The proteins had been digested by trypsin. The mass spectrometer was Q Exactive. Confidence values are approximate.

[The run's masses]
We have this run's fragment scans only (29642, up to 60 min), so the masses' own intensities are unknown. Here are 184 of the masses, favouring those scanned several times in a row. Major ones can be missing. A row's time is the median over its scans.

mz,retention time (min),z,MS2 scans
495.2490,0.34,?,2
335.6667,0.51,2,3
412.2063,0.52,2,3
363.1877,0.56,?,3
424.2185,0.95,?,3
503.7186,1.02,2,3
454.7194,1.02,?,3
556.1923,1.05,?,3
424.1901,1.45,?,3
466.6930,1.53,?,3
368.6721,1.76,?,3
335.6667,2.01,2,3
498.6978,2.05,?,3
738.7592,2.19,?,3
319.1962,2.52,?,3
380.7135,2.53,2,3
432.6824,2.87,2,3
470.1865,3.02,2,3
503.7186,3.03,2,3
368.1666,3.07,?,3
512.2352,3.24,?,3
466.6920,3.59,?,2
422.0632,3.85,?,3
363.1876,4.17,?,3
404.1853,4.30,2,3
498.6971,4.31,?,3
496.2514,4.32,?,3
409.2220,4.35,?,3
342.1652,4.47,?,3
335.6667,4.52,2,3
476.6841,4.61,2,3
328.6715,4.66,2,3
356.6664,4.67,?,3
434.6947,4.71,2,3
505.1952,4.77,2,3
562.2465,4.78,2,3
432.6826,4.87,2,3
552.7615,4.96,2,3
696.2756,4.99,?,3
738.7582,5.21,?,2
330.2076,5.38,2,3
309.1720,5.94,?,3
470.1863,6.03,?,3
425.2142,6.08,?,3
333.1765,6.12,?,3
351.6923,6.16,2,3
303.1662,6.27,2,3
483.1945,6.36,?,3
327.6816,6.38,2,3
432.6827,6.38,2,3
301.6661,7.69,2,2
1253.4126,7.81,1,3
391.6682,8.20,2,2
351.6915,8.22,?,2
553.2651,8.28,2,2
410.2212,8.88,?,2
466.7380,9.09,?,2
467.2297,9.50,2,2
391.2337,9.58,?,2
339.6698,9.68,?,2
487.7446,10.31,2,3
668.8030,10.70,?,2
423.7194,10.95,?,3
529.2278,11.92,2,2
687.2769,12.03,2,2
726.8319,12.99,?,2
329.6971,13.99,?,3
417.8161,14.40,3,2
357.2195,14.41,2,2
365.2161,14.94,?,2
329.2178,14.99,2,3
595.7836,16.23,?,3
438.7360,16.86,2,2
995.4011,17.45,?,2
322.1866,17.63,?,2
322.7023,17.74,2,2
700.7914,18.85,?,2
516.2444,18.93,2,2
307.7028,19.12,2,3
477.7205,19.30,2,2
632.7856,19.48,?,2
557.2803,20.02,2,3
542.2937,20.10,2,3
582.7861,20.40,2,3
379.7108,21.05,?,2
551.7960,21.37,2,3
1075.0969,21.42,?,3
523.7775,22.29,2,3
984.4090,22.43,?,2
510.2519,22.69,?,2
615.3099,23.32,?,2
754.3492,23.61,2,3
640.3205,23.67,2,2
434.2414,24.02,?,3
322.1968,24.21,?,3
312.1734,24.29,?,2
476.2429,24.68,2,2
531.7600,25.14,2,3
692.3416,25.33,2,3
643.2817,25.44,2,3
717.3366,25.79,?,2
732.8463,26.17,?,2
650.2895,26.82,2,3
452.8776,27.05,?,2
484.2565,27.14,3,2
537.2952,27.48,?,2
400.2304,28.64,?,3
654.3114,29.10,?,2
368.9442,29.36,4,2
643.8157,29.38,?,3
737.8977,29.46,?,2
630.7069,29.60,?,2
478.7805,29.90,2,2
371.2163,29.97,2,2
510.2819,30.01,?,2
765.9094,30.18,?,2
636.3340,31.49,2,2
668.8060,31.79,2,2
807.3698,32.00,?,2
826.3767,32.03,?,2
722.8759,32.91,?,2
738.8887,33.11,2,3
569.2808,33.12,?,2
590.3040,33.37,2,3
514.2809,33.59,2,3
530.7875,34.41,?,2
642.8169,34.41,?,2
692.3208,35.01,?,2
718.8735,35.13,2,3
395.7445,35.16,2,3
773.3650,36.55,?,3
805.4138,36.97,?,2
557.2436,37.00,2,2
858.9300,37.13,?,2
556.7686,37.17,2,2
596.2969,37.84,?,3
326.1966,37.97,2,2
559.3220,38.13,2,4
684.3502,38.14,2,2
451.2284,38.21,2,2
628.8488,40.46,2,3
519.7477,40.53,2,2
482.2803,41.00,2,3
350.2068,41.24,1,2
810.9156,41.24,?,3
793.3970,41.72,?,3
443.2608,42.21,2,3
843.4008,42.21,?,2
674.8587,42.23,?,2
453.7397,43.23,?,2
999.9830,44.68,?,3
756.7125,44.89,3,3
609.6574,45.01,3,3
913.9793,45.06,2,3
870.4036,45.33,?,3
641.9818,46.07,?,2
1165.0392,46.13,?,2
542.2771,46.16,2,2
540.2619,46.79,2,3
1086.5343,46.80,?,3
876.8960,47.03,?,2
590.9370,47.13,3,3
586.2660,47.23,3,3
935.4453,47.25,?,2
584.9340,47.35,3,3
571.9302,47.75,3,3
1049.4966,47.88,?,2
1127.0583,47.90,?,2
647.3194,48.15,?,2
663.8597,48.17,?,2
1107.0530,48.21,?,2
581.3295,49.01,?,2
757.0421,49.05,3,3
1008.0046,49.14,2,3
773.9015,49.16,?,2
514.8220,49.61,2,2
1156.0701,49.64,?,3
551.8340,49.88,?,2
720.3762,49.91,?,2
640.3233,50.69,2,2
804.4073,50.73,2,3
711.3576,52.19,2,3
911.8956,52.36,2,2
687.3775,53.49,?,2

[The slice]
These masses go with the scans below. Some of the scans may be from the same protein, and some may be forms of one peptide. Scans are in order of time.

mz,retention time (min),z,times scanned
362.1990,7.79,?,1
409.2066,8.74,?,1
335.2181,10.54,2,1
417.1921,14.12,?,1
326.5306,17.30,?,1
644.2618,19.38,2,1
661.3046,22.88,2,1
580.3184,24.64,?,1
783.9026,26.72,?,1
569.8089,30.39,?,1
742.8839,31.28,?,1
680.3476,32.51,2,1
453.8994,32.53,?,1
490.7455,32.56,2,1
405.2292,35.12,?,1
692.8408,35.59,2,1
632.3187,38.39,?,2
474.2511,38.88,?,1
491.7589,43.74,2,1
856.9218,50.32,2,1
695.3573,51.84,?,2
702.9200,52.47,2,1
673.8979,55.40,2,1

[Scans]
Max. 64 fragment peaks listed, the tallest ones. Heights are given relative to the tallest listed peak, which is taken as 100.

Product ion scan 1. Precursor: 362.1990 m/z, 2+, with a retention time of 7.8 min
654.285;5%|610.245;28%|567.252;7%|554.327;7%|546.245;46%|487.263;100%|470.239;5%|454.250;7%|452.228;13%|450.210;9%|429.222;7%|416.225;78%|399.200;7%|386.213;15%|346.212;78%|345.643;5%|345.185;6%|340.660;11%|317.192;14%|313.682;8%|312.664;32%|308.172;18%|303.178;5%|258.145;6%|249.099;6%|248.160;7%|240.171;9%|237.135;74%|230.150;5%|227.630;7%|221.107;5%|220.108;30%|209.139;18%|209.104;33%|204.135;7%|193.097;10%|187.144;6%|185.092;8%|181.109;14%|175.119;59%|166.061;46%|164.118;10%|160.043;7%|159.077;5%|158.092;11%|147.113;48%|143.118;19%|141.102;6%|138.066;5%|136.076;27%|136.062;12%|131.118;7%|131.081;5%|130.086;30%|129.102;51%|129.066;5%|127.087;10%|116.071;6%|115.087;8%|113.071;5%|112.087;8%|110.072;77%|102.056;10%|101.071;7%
First choice: VHAPSGR 95%
Annotation: {"175.12": "y1 +R", "416.23": "y4 +PSG", "487.26": "y5 +A", "312.66": "y6(2+) +H", "237.14": "b2 +VH", "308.17": "b3 +A", "158.09": "y1-NH3", "399.20": "y4-NH3", "470.24": "y5-NH3", "209.14": "a2", "110.07": "immonium H", "112.09": "immonium R-NH3"}

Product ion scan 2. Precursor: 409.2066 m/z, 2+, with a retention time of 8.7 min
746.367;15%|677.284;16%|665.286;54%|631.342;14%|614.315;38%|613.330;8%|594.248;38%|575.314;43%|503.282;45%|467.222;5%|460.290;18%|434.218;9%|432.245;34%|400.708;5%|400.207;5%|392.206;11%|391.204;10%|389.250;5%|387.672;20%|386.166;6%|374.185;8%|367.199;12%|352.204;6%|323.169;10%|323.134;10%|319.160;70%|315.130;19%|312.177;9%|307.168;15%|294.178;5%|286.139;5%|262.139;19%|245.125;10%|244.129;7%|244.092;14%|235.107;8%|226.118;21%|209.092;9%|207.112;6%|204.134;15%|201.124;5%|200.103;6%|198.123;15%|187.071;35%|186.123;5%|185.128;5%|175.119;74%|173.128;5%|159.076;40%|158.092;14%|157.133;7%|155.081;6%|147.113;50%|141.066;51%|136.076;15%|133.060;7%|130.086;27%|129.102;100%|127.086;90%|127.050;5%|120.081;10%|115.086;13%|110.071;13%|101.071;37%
First choice: ADQAIGDK 99%
Annotation: {"147.11": "y1 +K", "262.14": "y2 +D", "319.16": "y3 +G", "432.25": "y4 +I", "503.28": "y5 +A", "631.34": "y6 +Q", "746.37": "y7 +D", "187.07": "b2 +AD", "315.13": "b3 +Q", "386.17": "b4 +A", "129.10": "y1-H2O", "130.09": "y1-NH3", "244.13": "y2-H2O", "613.33": "y6-H2O", "614.32": "y6-NH3", "307.17": "y6-H2O(2+)", "159.08": "a2", "286.14": "internal IGD", "101.07": "immonium Q"}

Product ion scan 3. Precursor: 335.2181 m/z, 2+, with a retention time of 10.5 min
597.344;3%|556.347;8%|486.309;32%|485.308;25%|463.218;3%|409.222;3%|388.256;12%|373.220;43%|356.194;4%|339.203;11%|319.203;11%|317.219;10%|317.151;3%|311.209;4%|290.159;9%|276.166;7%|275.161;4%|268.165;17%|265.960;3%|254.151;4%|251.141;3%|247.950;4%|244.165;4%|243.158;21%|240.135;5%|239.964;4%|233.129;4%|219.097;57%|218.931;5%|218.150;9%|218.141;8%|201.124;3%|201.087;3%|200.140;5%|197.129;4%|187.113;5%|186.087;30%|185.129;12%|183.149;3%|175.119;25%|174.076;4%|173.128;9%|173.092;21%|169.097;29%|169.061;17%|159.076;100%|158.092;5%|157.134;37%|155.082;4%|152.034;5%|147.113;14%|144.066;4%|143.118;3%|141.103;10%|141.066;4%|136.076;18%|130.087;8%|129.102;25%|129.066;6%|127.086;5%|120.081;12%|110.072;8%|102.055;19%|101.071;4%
First choice: IAPAVAK 98%
Annotation: {"147.11": "y1 +K", "218.15": "y2 +A", "317.22": "y3 +V", "388.26": "y4 +A", "485.31": "y5 +P", "243.16": "y5(2+)", "556.35": "y6 +A", "185.13": "b2 +IA", "129.10": "y1-H2O", "130.09": "y1-NH3", "200.14": "y2-H2O", "201.12": "y2-NH3", "157.13": "a2"}

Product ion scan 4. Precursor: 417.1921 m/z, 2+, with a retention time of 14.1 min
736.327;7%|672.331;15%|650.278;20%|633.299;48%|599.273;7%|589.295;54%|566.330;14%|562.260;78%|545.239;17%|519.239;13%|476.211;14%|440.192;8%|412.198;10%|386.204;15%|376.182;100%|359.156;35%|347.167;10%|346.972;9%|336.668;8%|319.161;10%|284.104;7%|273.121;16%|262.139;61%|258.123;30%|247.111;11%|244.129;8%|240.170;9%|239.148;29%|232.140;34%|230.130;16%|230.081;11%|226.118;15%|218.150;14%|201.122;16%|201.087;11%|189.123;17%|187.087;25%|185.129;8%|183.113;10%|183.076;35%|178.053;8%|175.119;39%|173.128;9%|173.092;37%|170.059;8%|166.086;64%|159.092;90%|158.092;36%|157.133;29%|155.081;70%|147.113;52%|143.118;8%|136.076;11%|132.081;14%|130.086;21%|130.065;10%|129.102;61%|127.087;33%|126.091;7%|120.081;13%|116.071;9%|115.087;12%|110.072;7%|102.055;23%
First choice: EAAWNDK 99%
Annotation: {"147.11": "y1 +K", "262.14": "y2 +D", "376.18": "y3 +N", "562.26": "y4 +W", "633.30": "y5 +A", "201.09": "b2 +EA", "129.10": "y1-H2O", "130.09": "y1-NH3", "359.16": "y3-NH3", "545.24": "y4-NH3", "273.12": "y4-NH3(2+)", "183.08": "b2-H2O", "440.19": "b4-H2O", "102.06": "a1", "173.09": "a2", "244.13": "a3", "230.13": "internal AW-CO", "258.12": "internal AW", "159.09": "immonium W"}

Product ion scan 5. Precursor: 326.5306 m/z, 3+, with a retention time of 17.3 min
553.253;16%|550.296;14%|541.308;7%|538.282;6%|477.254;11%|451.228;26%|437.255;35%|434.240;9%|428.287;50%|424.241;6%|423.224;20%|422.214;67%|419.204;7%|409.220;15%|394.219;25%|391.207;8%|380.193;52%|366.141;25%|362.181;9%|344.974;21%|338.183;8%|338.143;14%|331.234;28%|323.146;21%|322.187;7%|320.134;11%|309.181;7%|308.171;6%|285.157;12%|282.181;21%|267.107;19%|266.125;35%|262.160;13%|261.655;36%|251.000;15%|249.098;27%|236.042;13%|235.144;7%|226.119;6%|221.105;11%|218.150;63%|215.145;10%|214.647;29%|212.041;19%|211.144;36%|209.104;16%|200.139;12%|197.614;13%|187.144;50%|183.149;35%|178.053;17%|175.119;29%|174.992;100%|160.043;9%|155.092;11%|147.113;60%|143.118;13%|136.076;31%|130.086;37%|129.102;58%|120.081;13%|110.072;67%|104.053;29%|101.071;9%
First choice: LEHAVPLAK 99%
Annotation: {"147.11": "y1 +K", "218.15": "y2 +A", "331.23": "y3 +L", "428.29": "y4 +P", "214.65": "y4(2+)", "380.19": "b3 +LEH", "451.23": "b4 +A", "226.12": "b4(2+)", "550.30": "b5 +V", "129.10": "y1-H2O", "130.09": "y1-NH3", "200.14": "y2-H2O", "424.24": "y8-NH3(2+)", "362.18": "b3-H2O", "282.18": "internal PLA", "308.17": "internal HAV", "320.13": "internal EHA-H2O", "338.14": "internal EHA", "110.07": "immonium H"}

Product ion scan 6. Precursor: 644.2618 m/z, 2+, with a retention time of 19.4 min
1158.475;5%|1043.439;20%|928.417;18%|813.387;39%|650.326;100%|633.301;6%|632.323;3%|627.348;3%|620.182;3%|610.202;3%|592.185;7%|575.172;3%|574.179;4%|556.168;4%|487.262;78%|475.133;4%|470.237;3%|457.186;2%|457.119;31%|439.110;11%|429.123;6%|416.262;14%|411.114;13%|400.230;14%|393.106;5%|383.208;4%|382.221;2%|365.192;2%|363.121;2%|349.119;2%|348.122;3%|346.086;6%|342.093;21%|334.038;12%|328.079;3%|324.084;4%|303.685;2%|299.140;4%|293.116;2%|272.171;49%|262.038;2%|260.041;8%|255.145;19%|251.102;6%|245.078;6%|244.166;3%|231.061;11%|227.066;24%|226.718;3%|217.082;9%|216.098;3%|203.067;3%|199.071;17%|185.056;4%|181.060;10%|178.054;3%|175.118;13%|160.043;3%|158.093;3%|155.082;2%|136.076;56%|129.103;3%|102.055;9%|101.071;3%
First choice: EDDDYYSQPR 99%
Annotation: {"175.12": "y1 +R", "272.17": "y2 +P", "400.23": "y3 +Q", "487.26": "y4 +S", "650.33": "y5 +Y", "813.39": "y6 +Y", "928.42": "y7 +D", "1043.44": "y8 +D", "1158.48": "y9 +D", "245.08": "b2 +ED", "475.13": "b4 +DD", "158.09": "y1-NH3", "255.15": "y2-NH3", "382.22": "y3-H2O", "383.21": "y3-NH3", "470.24": "y4-NH3", "632.32": "y5-H2O", "633.30": "y5-NH3", "227.07": "b2-H2O", "342.09": "b3-H2O", "457.12": "b4-H2O", "620.18": "b5-H2O", "102.06": "a1", "217.08": "a2", "203.07": "internal DD-CO", "216.10": "internal SQ", "231.06": "internal DD", "251.10": "internal YS", "346.09": "internal DDD", "101.07": "immonium Q", "136.08": "immonium Y"}

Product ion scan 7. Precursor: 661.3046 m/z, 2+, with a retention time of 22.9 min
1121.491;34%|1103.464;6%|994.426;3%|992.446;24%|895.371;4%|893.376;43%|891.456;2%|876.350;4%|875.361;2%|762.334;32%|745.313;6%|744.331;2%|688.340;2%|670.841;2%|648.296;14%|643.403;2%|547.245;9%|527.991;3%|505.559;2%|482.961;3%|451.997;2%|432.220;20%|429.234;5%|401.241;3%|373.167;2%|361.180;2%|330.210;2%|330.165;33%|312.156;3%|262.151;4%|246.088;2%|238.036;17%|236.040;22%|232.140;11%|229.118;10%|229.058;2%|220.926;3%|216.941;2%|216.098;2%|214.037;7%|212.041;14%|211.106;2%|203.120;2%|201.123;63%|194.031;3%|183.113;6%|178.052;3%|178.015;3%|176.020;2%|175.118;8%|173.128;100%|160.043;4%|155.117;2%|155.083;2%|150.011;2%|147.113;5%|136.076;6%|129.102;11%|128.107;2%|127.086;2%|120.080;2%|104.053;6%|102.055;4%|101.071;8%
First choice: TVEVMNTDAEGR 99%
Annotation: {"175.12": "y1 +R", "232.14": "y2 +G", "361.18": "y3 +E", "432.22": "y4 +A", "547.25": "y5 +D", "648.30": "y6 +T", "762.33": "y7 +N", "893.38": "y8 +M", "992.45": "y9 +V", "1121.49": "y10 +E", "201.12": "b2 +TV", "330.17": "b3 +E", "429.23": "b4 +V", "744.33": "y7-H2O", "745.31": "y7-NH3", "875.36": "y8-H2O", "876.35": "y8-NH3", "183.11": "b2-H2O", "312.16": "b3-H2O", "173.13": "a2", "401.24": "a4", "211.11": "internal VE-H2O", "216.10": "internal NT", "229.12": "internal VE", "246.09": "internal MN", "102.06": "immonium E", "104.05": "immonium M"}

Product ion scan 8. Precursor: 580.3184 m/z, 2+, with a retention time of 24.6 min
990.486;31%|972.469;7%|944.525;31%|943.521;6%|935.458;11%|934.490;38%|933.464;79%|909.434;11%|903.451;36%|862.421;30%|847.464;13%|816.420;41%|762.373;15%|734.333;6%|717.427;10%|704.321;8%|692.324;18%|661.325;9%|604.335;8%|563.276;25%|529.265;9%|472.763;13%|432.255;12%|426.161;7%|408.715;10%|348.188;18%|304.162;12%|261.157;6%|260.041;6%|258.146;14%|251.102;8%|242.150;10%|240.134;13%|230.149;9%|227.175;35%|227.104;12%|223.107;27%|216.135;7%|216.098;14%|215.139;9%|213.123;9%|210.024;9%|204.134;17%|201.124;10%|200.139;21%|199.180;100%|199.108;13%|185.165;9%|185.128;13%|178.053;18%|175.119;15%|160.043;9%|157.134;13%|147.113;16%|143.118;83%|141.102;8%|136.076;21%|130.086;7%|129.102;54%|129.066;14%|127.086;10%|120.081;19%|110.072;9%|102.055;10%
First choice: IIAGLESQSGGK 99%
Annotation: {"147.11": "y1 +K", "204.13": "y2 +G", "261.16": "y3 +G", "348.19": "y4 +S", "563.28": "y6 +SQ", "692.32": "y7 +E", "862.42": "y9 +GL", "933.46": "y10 +A", "227.18": "b2 +II", "129.10": "y1-H2O", "130.09": "y1-NH3", "199.18": "a2", "242.15": "internal IAG", "102.06": "immonium E"}

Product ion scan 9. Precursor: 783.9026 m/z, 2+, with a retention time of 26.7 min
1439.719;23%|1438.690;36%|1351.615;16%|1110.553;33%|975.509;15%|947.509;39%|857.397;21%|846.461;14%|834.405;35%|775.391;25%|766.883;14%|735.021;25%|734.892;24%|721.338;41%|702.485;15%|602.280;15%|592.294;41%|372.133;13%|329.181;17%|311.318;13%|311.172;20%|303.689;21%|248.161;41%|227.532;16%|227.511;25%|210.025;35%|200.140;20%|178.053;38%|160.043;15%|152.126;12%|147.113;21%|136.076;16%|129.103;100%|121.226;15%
First choice: KAEQYLLENETTK 99%
Annotation: {"147.11": "y1 +K", "248.16": "y2 +T", "592.29": "y5 +NET", "721.34": "y6 +E", "834.41": "y7 +L", "947.51": "y8 +L", "1110.55": "y9 +Y", "1438.69": "y12 +AEQ", "200.14": "b2 +KA", "329.18": "b3 +E", "846.46": "b7", "975.51": "b8 +E", "129.10": "y1-H2O", "311.17": "b3-H2O", "775.39": "precursor-NH3(2+)", "136.08": "immonium Y"}

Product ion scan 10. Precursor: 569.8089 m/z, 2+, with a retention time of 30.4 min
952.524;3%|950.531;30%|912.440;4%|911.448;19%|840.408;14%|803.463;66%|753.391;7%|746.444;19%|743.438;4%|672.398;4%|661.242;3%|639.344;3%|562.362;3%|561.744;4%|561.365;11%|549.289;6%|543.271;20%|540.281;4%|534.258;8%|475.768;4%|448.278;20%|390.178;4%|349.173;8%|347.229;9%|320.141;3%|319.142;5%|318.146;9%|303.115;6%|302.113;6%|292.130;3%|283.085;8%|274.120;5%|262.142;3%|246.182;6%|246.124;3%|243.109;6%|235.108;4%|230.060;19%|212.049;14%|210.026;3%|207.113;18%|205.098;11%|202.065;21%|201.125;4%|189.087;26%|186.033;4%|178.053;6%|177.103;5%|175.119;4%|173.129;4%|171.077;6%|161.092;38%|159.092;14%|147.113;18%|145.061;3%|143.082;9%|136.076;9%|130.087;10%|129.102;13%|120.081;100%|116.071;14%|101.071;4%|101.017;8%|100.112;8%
First choice: TSFGGQITTVK 99%
Annotation: {"147.11": "y1 +K", "246.18": "y2 +V", "347.23": "y3 +T", "448.28": "y4 +T", "561.37": "y5 +I", "746.44": "y7 +GQ", "803.46": "y8 +G", "950.53": "y9 +F", "475.77": "y9(2+)", "189.09": "b2 +TS", "129.10": "y1-H2O", "130.09": "y1-NH3", "672.40": "y6-NH3", "171.08": "b2-H2O", "318.15": "b3-H2O", "161.09": "a2", "173.13": "internal TV-CO", "177.10": "internal FG-CO", "201.13": "internal TV", "205.10": "internal FG", "207.11": "internal SF-CO", "235.11": "internal SF", "243.11": "internal GGQ", "274.12": "internal SFG-H2O", "292.13": "internal SFG", "390.18": "internal FGGQ", "101.07": "immonium Q", "120.08": "immonium F"}

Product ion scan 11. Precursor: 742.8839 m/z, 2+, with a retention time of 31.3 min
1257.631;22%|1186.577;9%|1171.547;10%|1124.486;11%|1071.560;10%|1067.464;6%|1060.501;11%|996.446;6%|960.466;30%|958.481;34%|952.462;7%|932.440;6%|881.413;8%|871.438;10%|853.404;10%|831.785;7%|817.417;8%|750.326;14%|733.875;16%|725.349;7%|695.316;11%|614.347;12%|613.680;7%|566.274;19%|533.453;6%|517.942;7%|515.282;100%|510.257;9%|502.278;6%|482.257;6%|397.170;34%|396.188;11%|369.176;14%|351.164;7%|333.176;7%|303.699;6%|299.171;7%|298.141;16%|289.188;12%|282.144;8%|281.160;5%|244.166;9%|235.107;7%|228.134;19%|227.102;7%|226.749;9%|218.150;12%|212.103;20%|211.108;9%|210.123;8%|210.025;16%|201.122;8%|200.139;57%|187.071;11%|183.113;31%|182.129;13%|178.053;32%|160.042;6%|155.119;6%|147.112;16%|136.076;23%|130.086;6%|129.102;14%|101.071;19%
First choice: QVADLSEQVPEAAK 99%
Annotation: {"147.11": "y1 +K", "218.15": "y2 +A", "289.19": "y3 +A", "515.28": "y5 +PE", "614.35": "y6 +V", "871.44": "y8 +EQ", "958.48": "y9 +S", "1071.56": "y10 +L", "1186.58": "y11 +D", "1257.63": "y12 +A", "228.13": "b2 +QV", "299.17": "b3 +A", "129.10": "y1-H2O", "130.09": "y1-NH3", "201.12": "y2-NH3", "210.12": "b2-H2O", "211.11": "b2-NH3", "281.16": "b3-H2O", "282.14": "b3-NH3", "396.19": "b4-H2O", "397.17": "b4-NH3", "510.26": "b5-NH3", "725.35": "b7-H2O", "853.40": "b8-H2O", "952.46": "b9-H2O", "101.07": "a1", "200.14": "a2", "733.88": "precursor-H2O(2+)", "187.07": "internal AD", "227.10": "internal PE", "298.14": "internal PEA", "369.18": "internal PEAA"}

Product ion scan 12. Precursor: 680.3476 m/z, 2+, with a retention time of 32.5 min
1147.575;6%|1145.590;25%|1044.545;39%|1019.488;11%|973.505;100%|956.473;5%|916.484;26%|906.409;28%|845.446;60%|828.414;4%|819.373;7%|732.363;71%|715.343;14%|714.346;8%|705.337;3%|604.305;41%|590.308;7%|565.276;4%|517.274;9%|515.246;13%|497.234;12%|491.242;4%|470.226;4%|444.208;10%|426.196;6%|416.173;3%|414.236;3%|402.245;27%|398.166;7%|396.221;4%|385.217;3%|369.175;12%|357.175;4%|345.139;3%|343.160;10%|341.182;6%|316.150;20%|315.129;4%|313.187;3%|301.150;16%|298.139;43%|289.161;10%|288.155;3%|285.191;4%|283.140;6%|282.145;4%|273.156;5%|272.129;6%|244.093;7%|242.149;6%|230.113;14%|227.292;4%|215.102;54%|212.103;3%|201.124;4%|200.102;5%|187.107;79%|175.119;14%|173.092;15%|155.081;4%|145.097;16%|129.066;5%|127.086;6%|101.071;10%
First choice: DVTAGAIQSDLNR 99%
Annotation: {"175.12": "y1 +R", "289.16": "y2 +N", "402.25": "y3 +L", "517.27": "y4 +D", "604.31": "y5 +S", "732.36": "y6 +Q", "845.45": "y7 +I", "916.48": "y8 +A", "973.51": "y9 +G", "1044.55": "y10 +A", "1145.59": "y11 +T", "215.10": "b2 +DV", "316.15": "b3 +T", "444.21": "b5 +AG", "515.25": "b6 +A", "385.22": "y3-NH3", "714.35": "y6-H2O", "715.34": "y6-NH3", "828.41": "y7-NH3", "956.47": "y9-NH3", "298.14": "b3-H2O", "369.18": "b4-H2O", "426.20": "b5-H2O", "497.23": "b6-H2O", "187.11": "a2", "288.16": "a3", "129.07": "internal AG", "145.10": "internal TA-CO", "155.08": "internal TA-H2O", "173.09": "internal TA", "200.10": "internal AGA", "201.12": "internal VT", "212.10": "internal TAG-H2O", "230.11": "internal TAG", "242.15": "internal IQ", "301.15": "internal TAGA", "313.19": "internal AIQ", "343.16": "internal DLN", "101.07": "immonium Q"}

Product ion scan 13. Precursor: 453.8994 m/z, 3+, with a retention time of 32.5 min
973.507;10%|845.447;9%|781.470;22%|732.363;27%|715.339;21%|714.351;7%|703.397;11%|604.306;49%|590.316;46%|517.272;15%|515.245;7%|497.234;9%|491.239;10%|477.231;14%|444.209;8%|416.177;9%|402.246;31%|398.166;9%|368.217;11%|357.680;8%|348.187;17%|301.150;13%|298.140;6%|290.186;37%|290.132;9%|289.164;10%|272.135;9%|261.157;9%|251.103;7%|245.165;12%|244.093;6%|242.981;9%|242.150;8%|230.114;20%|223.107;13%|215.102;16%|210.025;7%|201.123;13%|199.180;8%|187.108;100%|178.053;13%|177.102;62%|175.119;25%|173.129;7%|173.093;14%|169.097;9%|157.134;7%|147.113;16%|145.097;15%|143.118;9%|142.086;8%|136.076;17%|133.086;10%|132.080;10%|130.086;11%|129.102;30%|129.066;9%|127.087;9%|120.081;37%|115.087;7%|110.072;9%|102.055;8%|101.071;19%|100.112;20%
Same neutral mass as scan 12, in a different charge state and at about the same time. Recurring here: scan 12's y1, y2, y3, y4, y5, y6, y7 and y9.
First choice: DVTAGAIQSDLNR 99%
Annotation: {"175.12": "y1 +R", "289.16": "y2 +N", "402.25": "y3 +L", "517.27": "y4 +D", "604.31": "y5 +S", "732.36": "y6 +Q", "845.45": "y7 +I", "973.51": "y9 +GA", "215.10": "b2 +DV", "444.21": "b5 +TAG", "515.25": "b6 +A", "272.14": "y2-NH3", "714.35": "y6-H2O", "715.34": "y6-NH3", "357.68": "y6-H2O(2+)", "298.14": "b3-H2O", "497.23": "b6-H2O", "187.11": "a2", "230.11": "internal TAG", "242.15": "internal GAI", "301.15": "internal TAGA", "101.07": "immonium Q"}

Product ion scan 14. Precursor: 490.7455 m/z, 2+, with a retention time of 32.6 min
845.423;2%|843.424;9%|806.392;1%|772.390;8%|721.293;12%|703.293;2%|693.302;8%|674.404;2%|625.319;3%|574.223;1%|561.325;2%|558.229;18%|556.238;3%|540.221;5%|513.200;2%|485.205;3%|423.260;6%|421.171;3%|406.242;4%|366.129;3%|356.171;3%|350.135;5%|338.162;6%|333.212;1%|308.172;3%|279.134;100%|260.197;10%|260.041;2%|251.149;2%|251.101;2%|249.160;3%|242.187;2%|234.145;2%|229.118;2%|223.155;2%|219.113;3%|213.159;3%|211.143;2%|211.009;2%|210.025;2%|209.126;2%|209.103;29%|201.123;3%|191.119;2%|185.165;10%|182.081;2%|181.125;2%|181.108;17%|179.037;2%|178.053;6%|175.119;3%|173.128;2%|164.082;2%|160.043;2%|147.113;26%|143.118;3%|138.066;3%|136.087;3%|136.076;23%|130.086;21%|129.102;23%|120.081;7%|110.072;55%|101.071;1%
First choice: HAFSDYLK 99%
Annotation: {"147.11": "y1 +K", "260.20": "y2 +L", "423.26": "y3 +Y", "625.32": "y5 +SD", "772.39": "y6 +F", "843.42": "y7 +A", "209.10": "b2 +HA", "356.17": "b3 +F", "558.23": "b5 +SD", "721.29": "b6 +Y", "129.10": "y1-H2O", "130.09": "y1-NH3", "242.19": "y2-H2O", "338.16": "b3-H2O", "540.22": "b5-H2O", "181.11": "a2", "693.30": "a6", "191.12": "internal AF-CO", "219.11": "internal AF", "350.14": "internal FSD", "366.13": "internal SDY", "421.17": "internal AFSD", "513.20": "internal FSDY", "110.07": "immonium H", "120.08": "immonium F", "136.08": "immonium Y"}

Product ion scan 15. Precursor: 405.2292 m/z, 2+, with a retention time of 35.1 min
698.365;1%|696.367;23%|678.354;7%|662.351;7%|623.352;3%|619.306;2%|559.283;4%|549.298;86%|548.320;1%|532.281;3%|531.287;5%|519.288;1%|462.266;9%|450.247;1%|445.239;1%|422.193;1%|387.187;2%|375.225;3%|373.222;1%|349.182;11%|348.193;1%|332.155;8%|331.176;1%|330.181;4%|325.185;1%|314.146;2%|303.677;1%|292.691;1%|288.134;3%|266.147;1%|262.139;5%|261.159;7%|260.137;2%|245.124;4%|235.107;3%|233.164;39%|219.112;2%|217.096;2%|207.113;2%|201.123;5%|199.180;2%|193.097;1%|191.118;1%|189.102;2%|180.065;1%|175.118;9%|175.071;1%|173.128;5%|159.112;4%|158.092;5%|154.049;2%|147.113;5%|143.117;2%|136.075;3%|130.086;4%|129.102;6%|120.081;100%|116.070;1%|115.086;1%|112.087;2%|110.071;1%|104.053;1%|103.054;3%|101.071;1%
First choice: LFSLSSR 98%
Annotation: {"175.12": "y1 +R", "349.18": "y3 +SS", "462.27": "y4 +L", "549.30": "y5 +S", "696.37": "y6 +F", "261.16": "b2 +LF", "348.19": "b3 +S", "158.09": "y1-NH3", "245.12": "y2-NH3", "331.18": "y3-H2O", "332.16": "y3-NH3", "445.24": "y4-NH3", "531.29": "y5-H2O", "266.15": "y5-H2O(2+)", "678.35": "y6-H2O", "330.18": "b3-H2O", "233.16": "a2", "173.13": "internal SL-CO", "175.07": "internal SS", "201.12": "internal SL", "207.11": "internal FS-CO", "217.10": "internal FS-H2O", "235.11": "internal FS", "112.09": "immonium R-NH3", "120.08": "immonium F"}

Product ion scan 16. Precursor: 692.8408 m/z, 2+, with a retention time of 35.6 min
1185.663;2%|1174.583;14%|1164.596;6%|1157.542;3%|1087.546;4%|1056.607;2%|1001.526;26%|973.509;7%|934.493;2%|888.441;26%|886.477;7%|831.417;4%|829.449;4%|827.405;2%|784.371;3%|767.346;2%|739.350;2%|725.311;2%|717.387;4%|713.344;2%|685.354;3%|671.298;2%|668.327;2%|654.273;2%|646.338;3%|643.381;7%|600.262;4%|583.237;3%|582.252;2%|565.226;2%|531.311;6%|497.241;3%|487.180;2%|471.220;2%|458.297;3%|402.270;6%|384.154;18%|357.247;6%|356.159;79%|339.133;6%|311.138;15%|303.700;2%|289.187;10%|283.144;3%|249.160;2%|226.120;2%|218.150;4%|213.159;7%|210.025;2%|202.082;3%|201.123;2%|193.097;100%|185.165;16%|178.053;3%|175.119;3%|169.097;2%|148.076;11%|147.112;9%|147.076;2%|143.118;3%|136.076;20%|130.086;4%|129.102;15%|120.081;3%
First choice: (cam)-YYLGNADEIAAK 85%; alternatively anything else 15%
Annotation: {"147.11": "y1 +K", "218.15": "y2 +A", "289.19": "y3 +A", "402.27": "y4 +I", "531.31": "y5 +E", "646.34": "y6 +D", "717.39": "y7 +A", "831.42": "y8 +N", "888.44": "y9 +G", "1001.53": "y10 +L", "1164.60": "y11 +Y", "384.15": "b2 +(cam)-YY", "497.24": "b3 +L", "739.35": "b6 +GNA", "129.10": "y1-H2O", "130.09": "y1-NH3", "201.12": "y2-NH3", "193.10": "a1", "356.16": "a2", "136.08": "immonium Y"}

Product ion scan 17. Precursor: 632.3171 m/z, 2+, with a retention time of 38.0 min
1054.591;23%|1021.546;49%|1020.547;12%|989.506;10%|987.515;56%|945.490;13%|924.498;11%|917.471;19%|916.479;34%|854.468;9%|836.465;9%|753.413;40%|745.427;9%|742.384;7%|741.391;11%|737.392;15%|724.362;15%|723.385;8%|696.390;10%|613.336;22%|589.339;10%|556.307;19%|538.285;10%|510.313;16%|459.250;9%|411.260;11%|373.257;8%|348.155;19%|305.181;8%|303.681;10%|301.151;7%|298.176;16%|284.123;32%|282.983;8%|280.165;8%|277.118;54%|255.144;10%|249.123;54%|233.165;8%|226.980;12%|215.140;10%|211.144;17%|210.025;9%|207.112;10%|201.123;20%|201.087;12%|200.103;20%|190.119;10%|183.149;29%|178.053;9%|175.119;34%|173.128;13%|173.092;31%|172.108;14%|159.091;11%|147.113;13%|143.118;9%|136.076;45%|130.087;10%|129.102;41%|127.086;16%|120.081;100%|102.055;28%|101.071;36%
First choice: FEAYGWHVVR 99%
Annotation: {"175.12": "y1 +R", "373.26": "y3 +VV", "510.31": "y4 +H", "696.39": "y5 +W", "753.41": "y6 +G", "916.48": "y7 +Y", "987.52": "y8 +A", "277.12": "b2 +FE", "348.16": "b3 +A", "249.12": "a2", "102.06": "immonium E", "120.08": "immonium F", "136.08": "immonium Y", "159.09": "immonium W"}

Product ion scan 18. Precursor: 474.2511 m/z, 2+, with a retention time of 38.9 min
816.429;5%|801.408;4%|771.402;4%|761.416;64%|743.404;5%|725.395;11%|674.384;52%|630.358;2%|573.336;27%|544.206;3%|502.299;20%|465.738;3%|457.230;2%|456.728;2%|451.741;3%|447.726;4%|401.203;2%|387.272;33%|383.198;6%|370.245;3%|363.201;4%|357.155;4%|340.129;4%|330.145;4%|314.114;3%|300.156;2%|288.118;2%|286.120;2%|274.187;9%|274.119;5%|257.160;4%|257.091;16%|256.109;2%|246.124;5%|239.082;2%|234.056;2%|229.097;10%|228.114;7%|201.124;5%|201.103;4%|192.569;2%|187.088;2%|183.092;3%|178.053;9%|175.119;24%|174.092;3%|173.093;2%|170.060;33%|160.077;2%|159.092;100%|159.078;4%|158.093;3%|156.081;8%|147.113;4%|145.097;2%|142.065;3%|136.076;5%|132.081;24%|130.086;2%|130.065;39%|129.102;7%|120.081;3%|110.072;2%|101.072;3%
First choice: WSTADLVR 99%
Annotation: {"175.12": "y1 +R", "274.19": "y2 +V", "387.27": "y3 +L", "502.30": "y4 +D", "573.34": "y5 +A", "674.38": "y6 +T", "761.42": "y7 +S", "274.12": "b2 +WS", "158.09": "y1-NH3", "257.16": "y2-NH3", "370.25": "y3-NH3", "743.40": "y7-H2O", "256.11": "b2-H2O", "357.16": "b3-H2O", "246.12": "a2", "465.74": "precursor-NH3(2+)", "145.10": "internal TA-CO", "173.09": "internal TA", "288.12": "internal TAD", "300.16": "internal ADL", "401.20": "internal TADL", "159.09": "immonium W"}

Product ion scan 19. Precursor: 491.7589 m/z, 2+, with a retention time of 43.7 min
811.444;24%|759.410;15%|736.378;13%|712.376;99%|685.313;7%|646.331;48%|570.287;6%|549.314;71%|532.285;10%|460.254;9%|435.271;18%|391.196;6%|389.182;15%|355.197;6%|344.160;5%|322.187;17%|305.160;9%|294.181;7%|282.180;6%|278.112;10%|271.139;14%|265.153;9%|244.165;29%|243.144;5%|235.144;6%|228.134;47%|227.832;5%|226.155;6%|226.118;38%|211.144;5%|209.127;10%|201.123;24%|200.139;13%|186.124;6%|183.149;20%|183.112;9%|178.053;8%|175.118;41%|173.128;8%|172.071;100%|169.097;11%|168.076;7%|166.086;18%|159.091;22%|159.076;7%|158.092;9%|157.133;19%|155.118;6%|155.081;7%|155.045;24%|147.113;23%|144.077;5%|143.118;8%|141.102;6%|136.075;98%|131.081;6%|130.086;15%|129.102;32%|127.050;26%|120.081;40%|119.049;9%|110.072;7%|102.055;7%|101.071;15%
First choice: GNVYNLFR 99%
Annotation: {"175.12": "y1 +R", "322.19": "y2 +F", "435.27": "y3 +L", "549.31": "y4 +N", "712.38": "y5 +Y", "811.44": "y6 +V", "172.07": "b2 +GN", "271.14": "b3 +V", "158.09": "y1-NH3", "305.16": "y2-NH3", "532.29": "y4-NH3", "155.05": "b2-NH3", "144.08": "a2", "243.14": "a3", "200.14": "internal NL-CO", "228.13": "internal NL", "278.11": "internal YN", "391.20": "internal YNL", "120.08": "immonium F", "136.08": "immonium Y"}

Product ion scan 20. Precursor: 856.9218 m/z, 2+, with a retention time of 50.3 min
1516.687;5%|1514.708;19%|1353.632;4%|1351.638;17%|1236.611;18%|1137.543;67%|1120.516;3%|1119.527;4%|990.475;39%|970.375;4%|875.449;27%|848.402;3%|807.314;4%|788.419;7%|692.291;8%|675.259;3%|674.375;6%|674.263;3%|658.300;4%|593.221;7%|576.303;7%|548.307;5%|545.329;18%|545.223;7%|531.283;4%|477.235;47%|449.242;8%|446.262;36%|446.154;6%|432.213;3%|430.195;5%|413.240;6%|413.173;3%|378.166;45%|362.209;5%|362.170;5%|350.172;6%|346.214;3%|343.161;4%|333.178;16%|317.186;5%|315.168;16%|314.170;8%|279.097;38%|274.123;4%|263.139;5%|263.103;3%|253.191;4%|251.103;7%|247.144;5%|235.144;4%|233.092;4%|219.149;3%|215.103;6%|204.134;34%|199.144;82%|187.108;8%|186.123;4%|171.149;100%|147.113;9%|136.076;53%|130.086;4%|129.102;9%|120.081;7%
First choice: VVYDVFDSNEVLEGK 99%
Annotation: {"147.11": "y1 +K", "204.13": "y2 +G", "333.18": "y3 +E", "446.26": "y4 +L", "545.33": "y5 +V", "674.38": "y6 +E", "788.42": "y7 +N", "875.45": "y8 +S", "990.48": "y9 +D", "1137.54": "y10 +F", "1236.61": "y11 +V", "1351.64": "y12 +D", "1514.71": "y13 +Y", "199.14": "b2 +VV", "362.21": "b3 +Y", "477.24": "b4 +D", "576.30": "b5 +V", "129.10": "y1-H2O", "130.09": "y1-NH3", "186.12": "y2-H2O", "187.11": "y2-NH3", "315.17": "y3-H2O", "1119.53": "y10-H2O", "1120.52": "y10-NH3", "171.15": "a2", "449.24": "a4", "548.31": "a5", "848.40": "precursor-NH3(2+)", "215.10": "internal DV", "219.15": "internal VF-CO", "235.14": "internal VY-CO", "247.14": "internal VF", "251.10": "internal YD-CO", "263.10": "internal FD", "263.14": "internal VY", "279.10": "internal YD", "343.16": "internal NEV", "362.17": "internal DVF", "378.17": "internal VYD", "430.20": "internal SNEV", "446.15": "internal DSNE", "120.08": "immonium F", "136.08": "immonium Y"}

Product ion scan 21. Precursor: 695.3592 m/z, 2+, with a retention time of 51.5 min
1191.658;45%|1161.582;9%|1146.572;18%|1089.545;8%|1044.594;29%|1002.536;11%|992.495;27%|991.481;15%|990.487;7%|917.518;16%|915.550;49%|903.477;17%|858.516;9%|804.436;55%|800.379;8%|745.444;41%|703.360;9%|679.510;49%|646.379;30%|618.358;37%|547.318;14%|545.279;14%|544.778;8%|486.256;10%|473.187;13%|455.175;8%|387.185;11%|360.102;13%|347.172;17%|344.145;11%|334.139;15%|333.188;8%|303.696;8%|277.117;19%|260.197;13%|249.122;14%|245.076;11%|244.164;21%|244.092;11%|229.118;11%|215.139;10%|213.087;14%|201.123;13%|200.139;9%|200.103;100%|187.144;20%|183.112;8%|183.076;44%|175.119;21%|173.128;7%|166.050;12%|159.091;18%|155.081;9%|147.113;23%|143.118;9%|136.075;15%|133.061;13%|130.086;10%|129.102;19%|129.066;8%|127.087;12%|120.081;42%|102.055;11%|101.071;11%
First choice: LDDELWATLSAR 90%
Annotation: {"175.12": "y1 +R", "333.19": "y3 +SA", "547.32": "y5 +TL", "618.36": "y6 +A", "804.44": "y7 +W", "917.52": "y8 +L", "1161.58": "y10 +DE", "229.12": "b2 +LD", "344.15": "b3 +D", "473.19": "b4 +E", "455.18": "b4-H2O", "201.12": "a2", "102.06": "immonium E", "159.09": "immonium W"}

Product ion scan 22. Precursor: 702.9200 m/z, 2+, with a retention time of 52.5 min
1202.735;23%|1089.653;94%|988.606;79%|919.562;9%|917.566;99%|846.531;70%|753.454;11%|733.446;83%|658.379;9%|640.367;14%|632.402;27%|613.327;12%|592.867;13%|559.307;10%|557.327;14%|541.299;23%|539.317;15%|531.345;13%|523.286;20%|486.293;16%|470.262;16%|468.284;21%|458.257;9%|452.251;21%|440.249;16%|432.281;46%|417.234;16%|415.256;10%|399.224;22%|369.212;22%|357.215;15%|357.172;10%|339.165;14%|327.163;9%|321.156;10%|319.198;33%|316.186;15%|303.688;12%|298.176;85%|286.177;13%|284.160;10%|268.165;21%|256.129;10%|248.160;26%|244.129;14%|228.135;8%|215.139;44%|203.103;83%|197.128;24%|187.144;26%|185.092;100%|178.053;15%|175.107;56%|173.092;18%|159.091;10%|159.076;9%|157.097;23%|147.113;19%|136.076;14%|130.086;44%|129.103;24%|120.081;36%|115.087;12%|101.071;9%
First choice: TTLTAAITTVLAKT 99%
Annotation: {"248.16": "y2 +KT", "319.20": "y3 +A", "432.28": "y4 +L", "531.35": "y5 +V", "632.40": "y6 +T", "733.45": "y7 +T", "846.53": "y8 +I", "917.57": "y9 +A", "988.61": "y10 +A", "1089.65": "y11 +T", "1202.74": "y12 +L", "203.10": "b2 +TT", "316.19": "b3 +L", "417.23": "b4 +T", "559.31": "b6 +AA", "415.26": "y4-NH3", "486.29": "y10-NH3(2+)", "592.87": "y12-H2O(2+)", "185.09": "b2-H2O", "298.18": "b3-H2O", "399.22": "b4-H2O", "470.26": "b5-H2O", "541.30": "b6-H2O", "175.11": "a2", "173.09": "internal TA", "187.14": "internal TL-CO", "197.13": "internal TL-H2O", "215.14": "internal TL", "244.13": "internal TAA", "268.17": "internal LTA-H2O", "286.18": "internal LTA", "357.22": "internal LTAA"}

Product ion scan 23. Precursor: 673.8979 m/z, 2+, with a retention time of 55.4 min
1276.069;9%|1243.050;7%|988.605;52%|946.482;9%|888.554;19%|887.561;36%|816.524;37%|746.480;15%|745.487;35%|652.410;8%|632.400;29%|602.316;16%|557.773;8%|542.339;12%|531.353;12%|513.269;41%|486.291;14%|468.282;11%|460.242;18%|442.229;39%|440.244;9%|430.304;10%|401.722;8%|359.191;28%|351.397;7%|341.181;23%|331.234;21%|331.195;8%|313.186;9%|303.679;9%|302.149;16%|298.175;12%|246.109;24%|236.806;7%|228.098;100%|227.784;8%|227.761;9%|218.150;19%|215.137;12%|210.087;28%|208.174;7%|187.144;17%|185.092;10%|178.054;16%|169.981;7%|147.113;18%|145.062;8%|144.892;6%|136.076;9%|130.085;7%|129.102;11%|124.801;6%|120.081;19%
First choice: (carb)-TTLTAAITTVLAK 90%
Annotation: {"147.11": "y1 +K", "218.15": "y2 +A", "331.23": "y3 +L", "430.30": "y4 +V", "531.35": "y5 +T", "632.40": "y6 +T", "745.49": "y7 +I", "816.52": "y8 +A", "887.56": "y9 +A", "988.61": "y10 +T", "145.06": "b1 +(carb)-T", "246.11": "b2 +T", "359.19": "b3 +L", "460.24": "b4 +T", "602.32": "b6 +AA", "129.10": "y1-H2O", "130.09": "y1-NH3", "486.29": "y10-NH3(2+)", "542.34": "y11-H2O(2+)", "228.10": "b2-H2O", "341.18": "b3-H2O", "442.23": "b4-H2O", "513.27": "b5-H2O", "331.20": "a3"}

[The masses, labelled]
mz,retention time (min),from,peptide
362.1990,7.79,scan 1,VHAPSGR
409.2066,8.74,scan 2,ADQAIGDK
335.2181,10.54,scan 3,IAPAVAK
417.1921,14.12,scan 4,EAAWNDK
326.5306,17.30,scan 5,LEHAVPLAK
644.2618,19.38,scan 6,EDDDYYSQPR
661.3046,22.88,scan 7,TVEVMNTDAEGR
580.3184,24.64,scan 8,IIAGLESQSGGK
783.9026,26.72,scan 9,KAEQYLLENETTK
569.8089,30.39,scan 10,TSFGGQITTVK
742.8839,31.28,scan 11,QVADLSEQVPEAAK
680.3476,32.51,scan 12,DVTAGAIQSDLNR
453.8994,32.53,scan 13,DVTAGAIQSDLNR
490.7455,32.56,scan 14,HAFSDYLK
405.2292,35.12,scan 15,LFSLSSR
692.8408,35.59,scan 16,(cam)-YYLGNADEIAAK
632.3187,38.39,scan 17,FEAYGWHVVR
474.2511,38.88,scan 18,WSTADLVR
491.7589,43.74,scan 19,GNVYNLFR
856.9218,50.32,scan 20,VVYDVFDSNEVLEGK
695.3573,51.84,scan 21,LDDELWATLSAR
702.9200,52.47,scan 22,TTLTAAITTVLAKT
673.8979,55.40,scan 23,(carb)-TTLTAAITTVLAK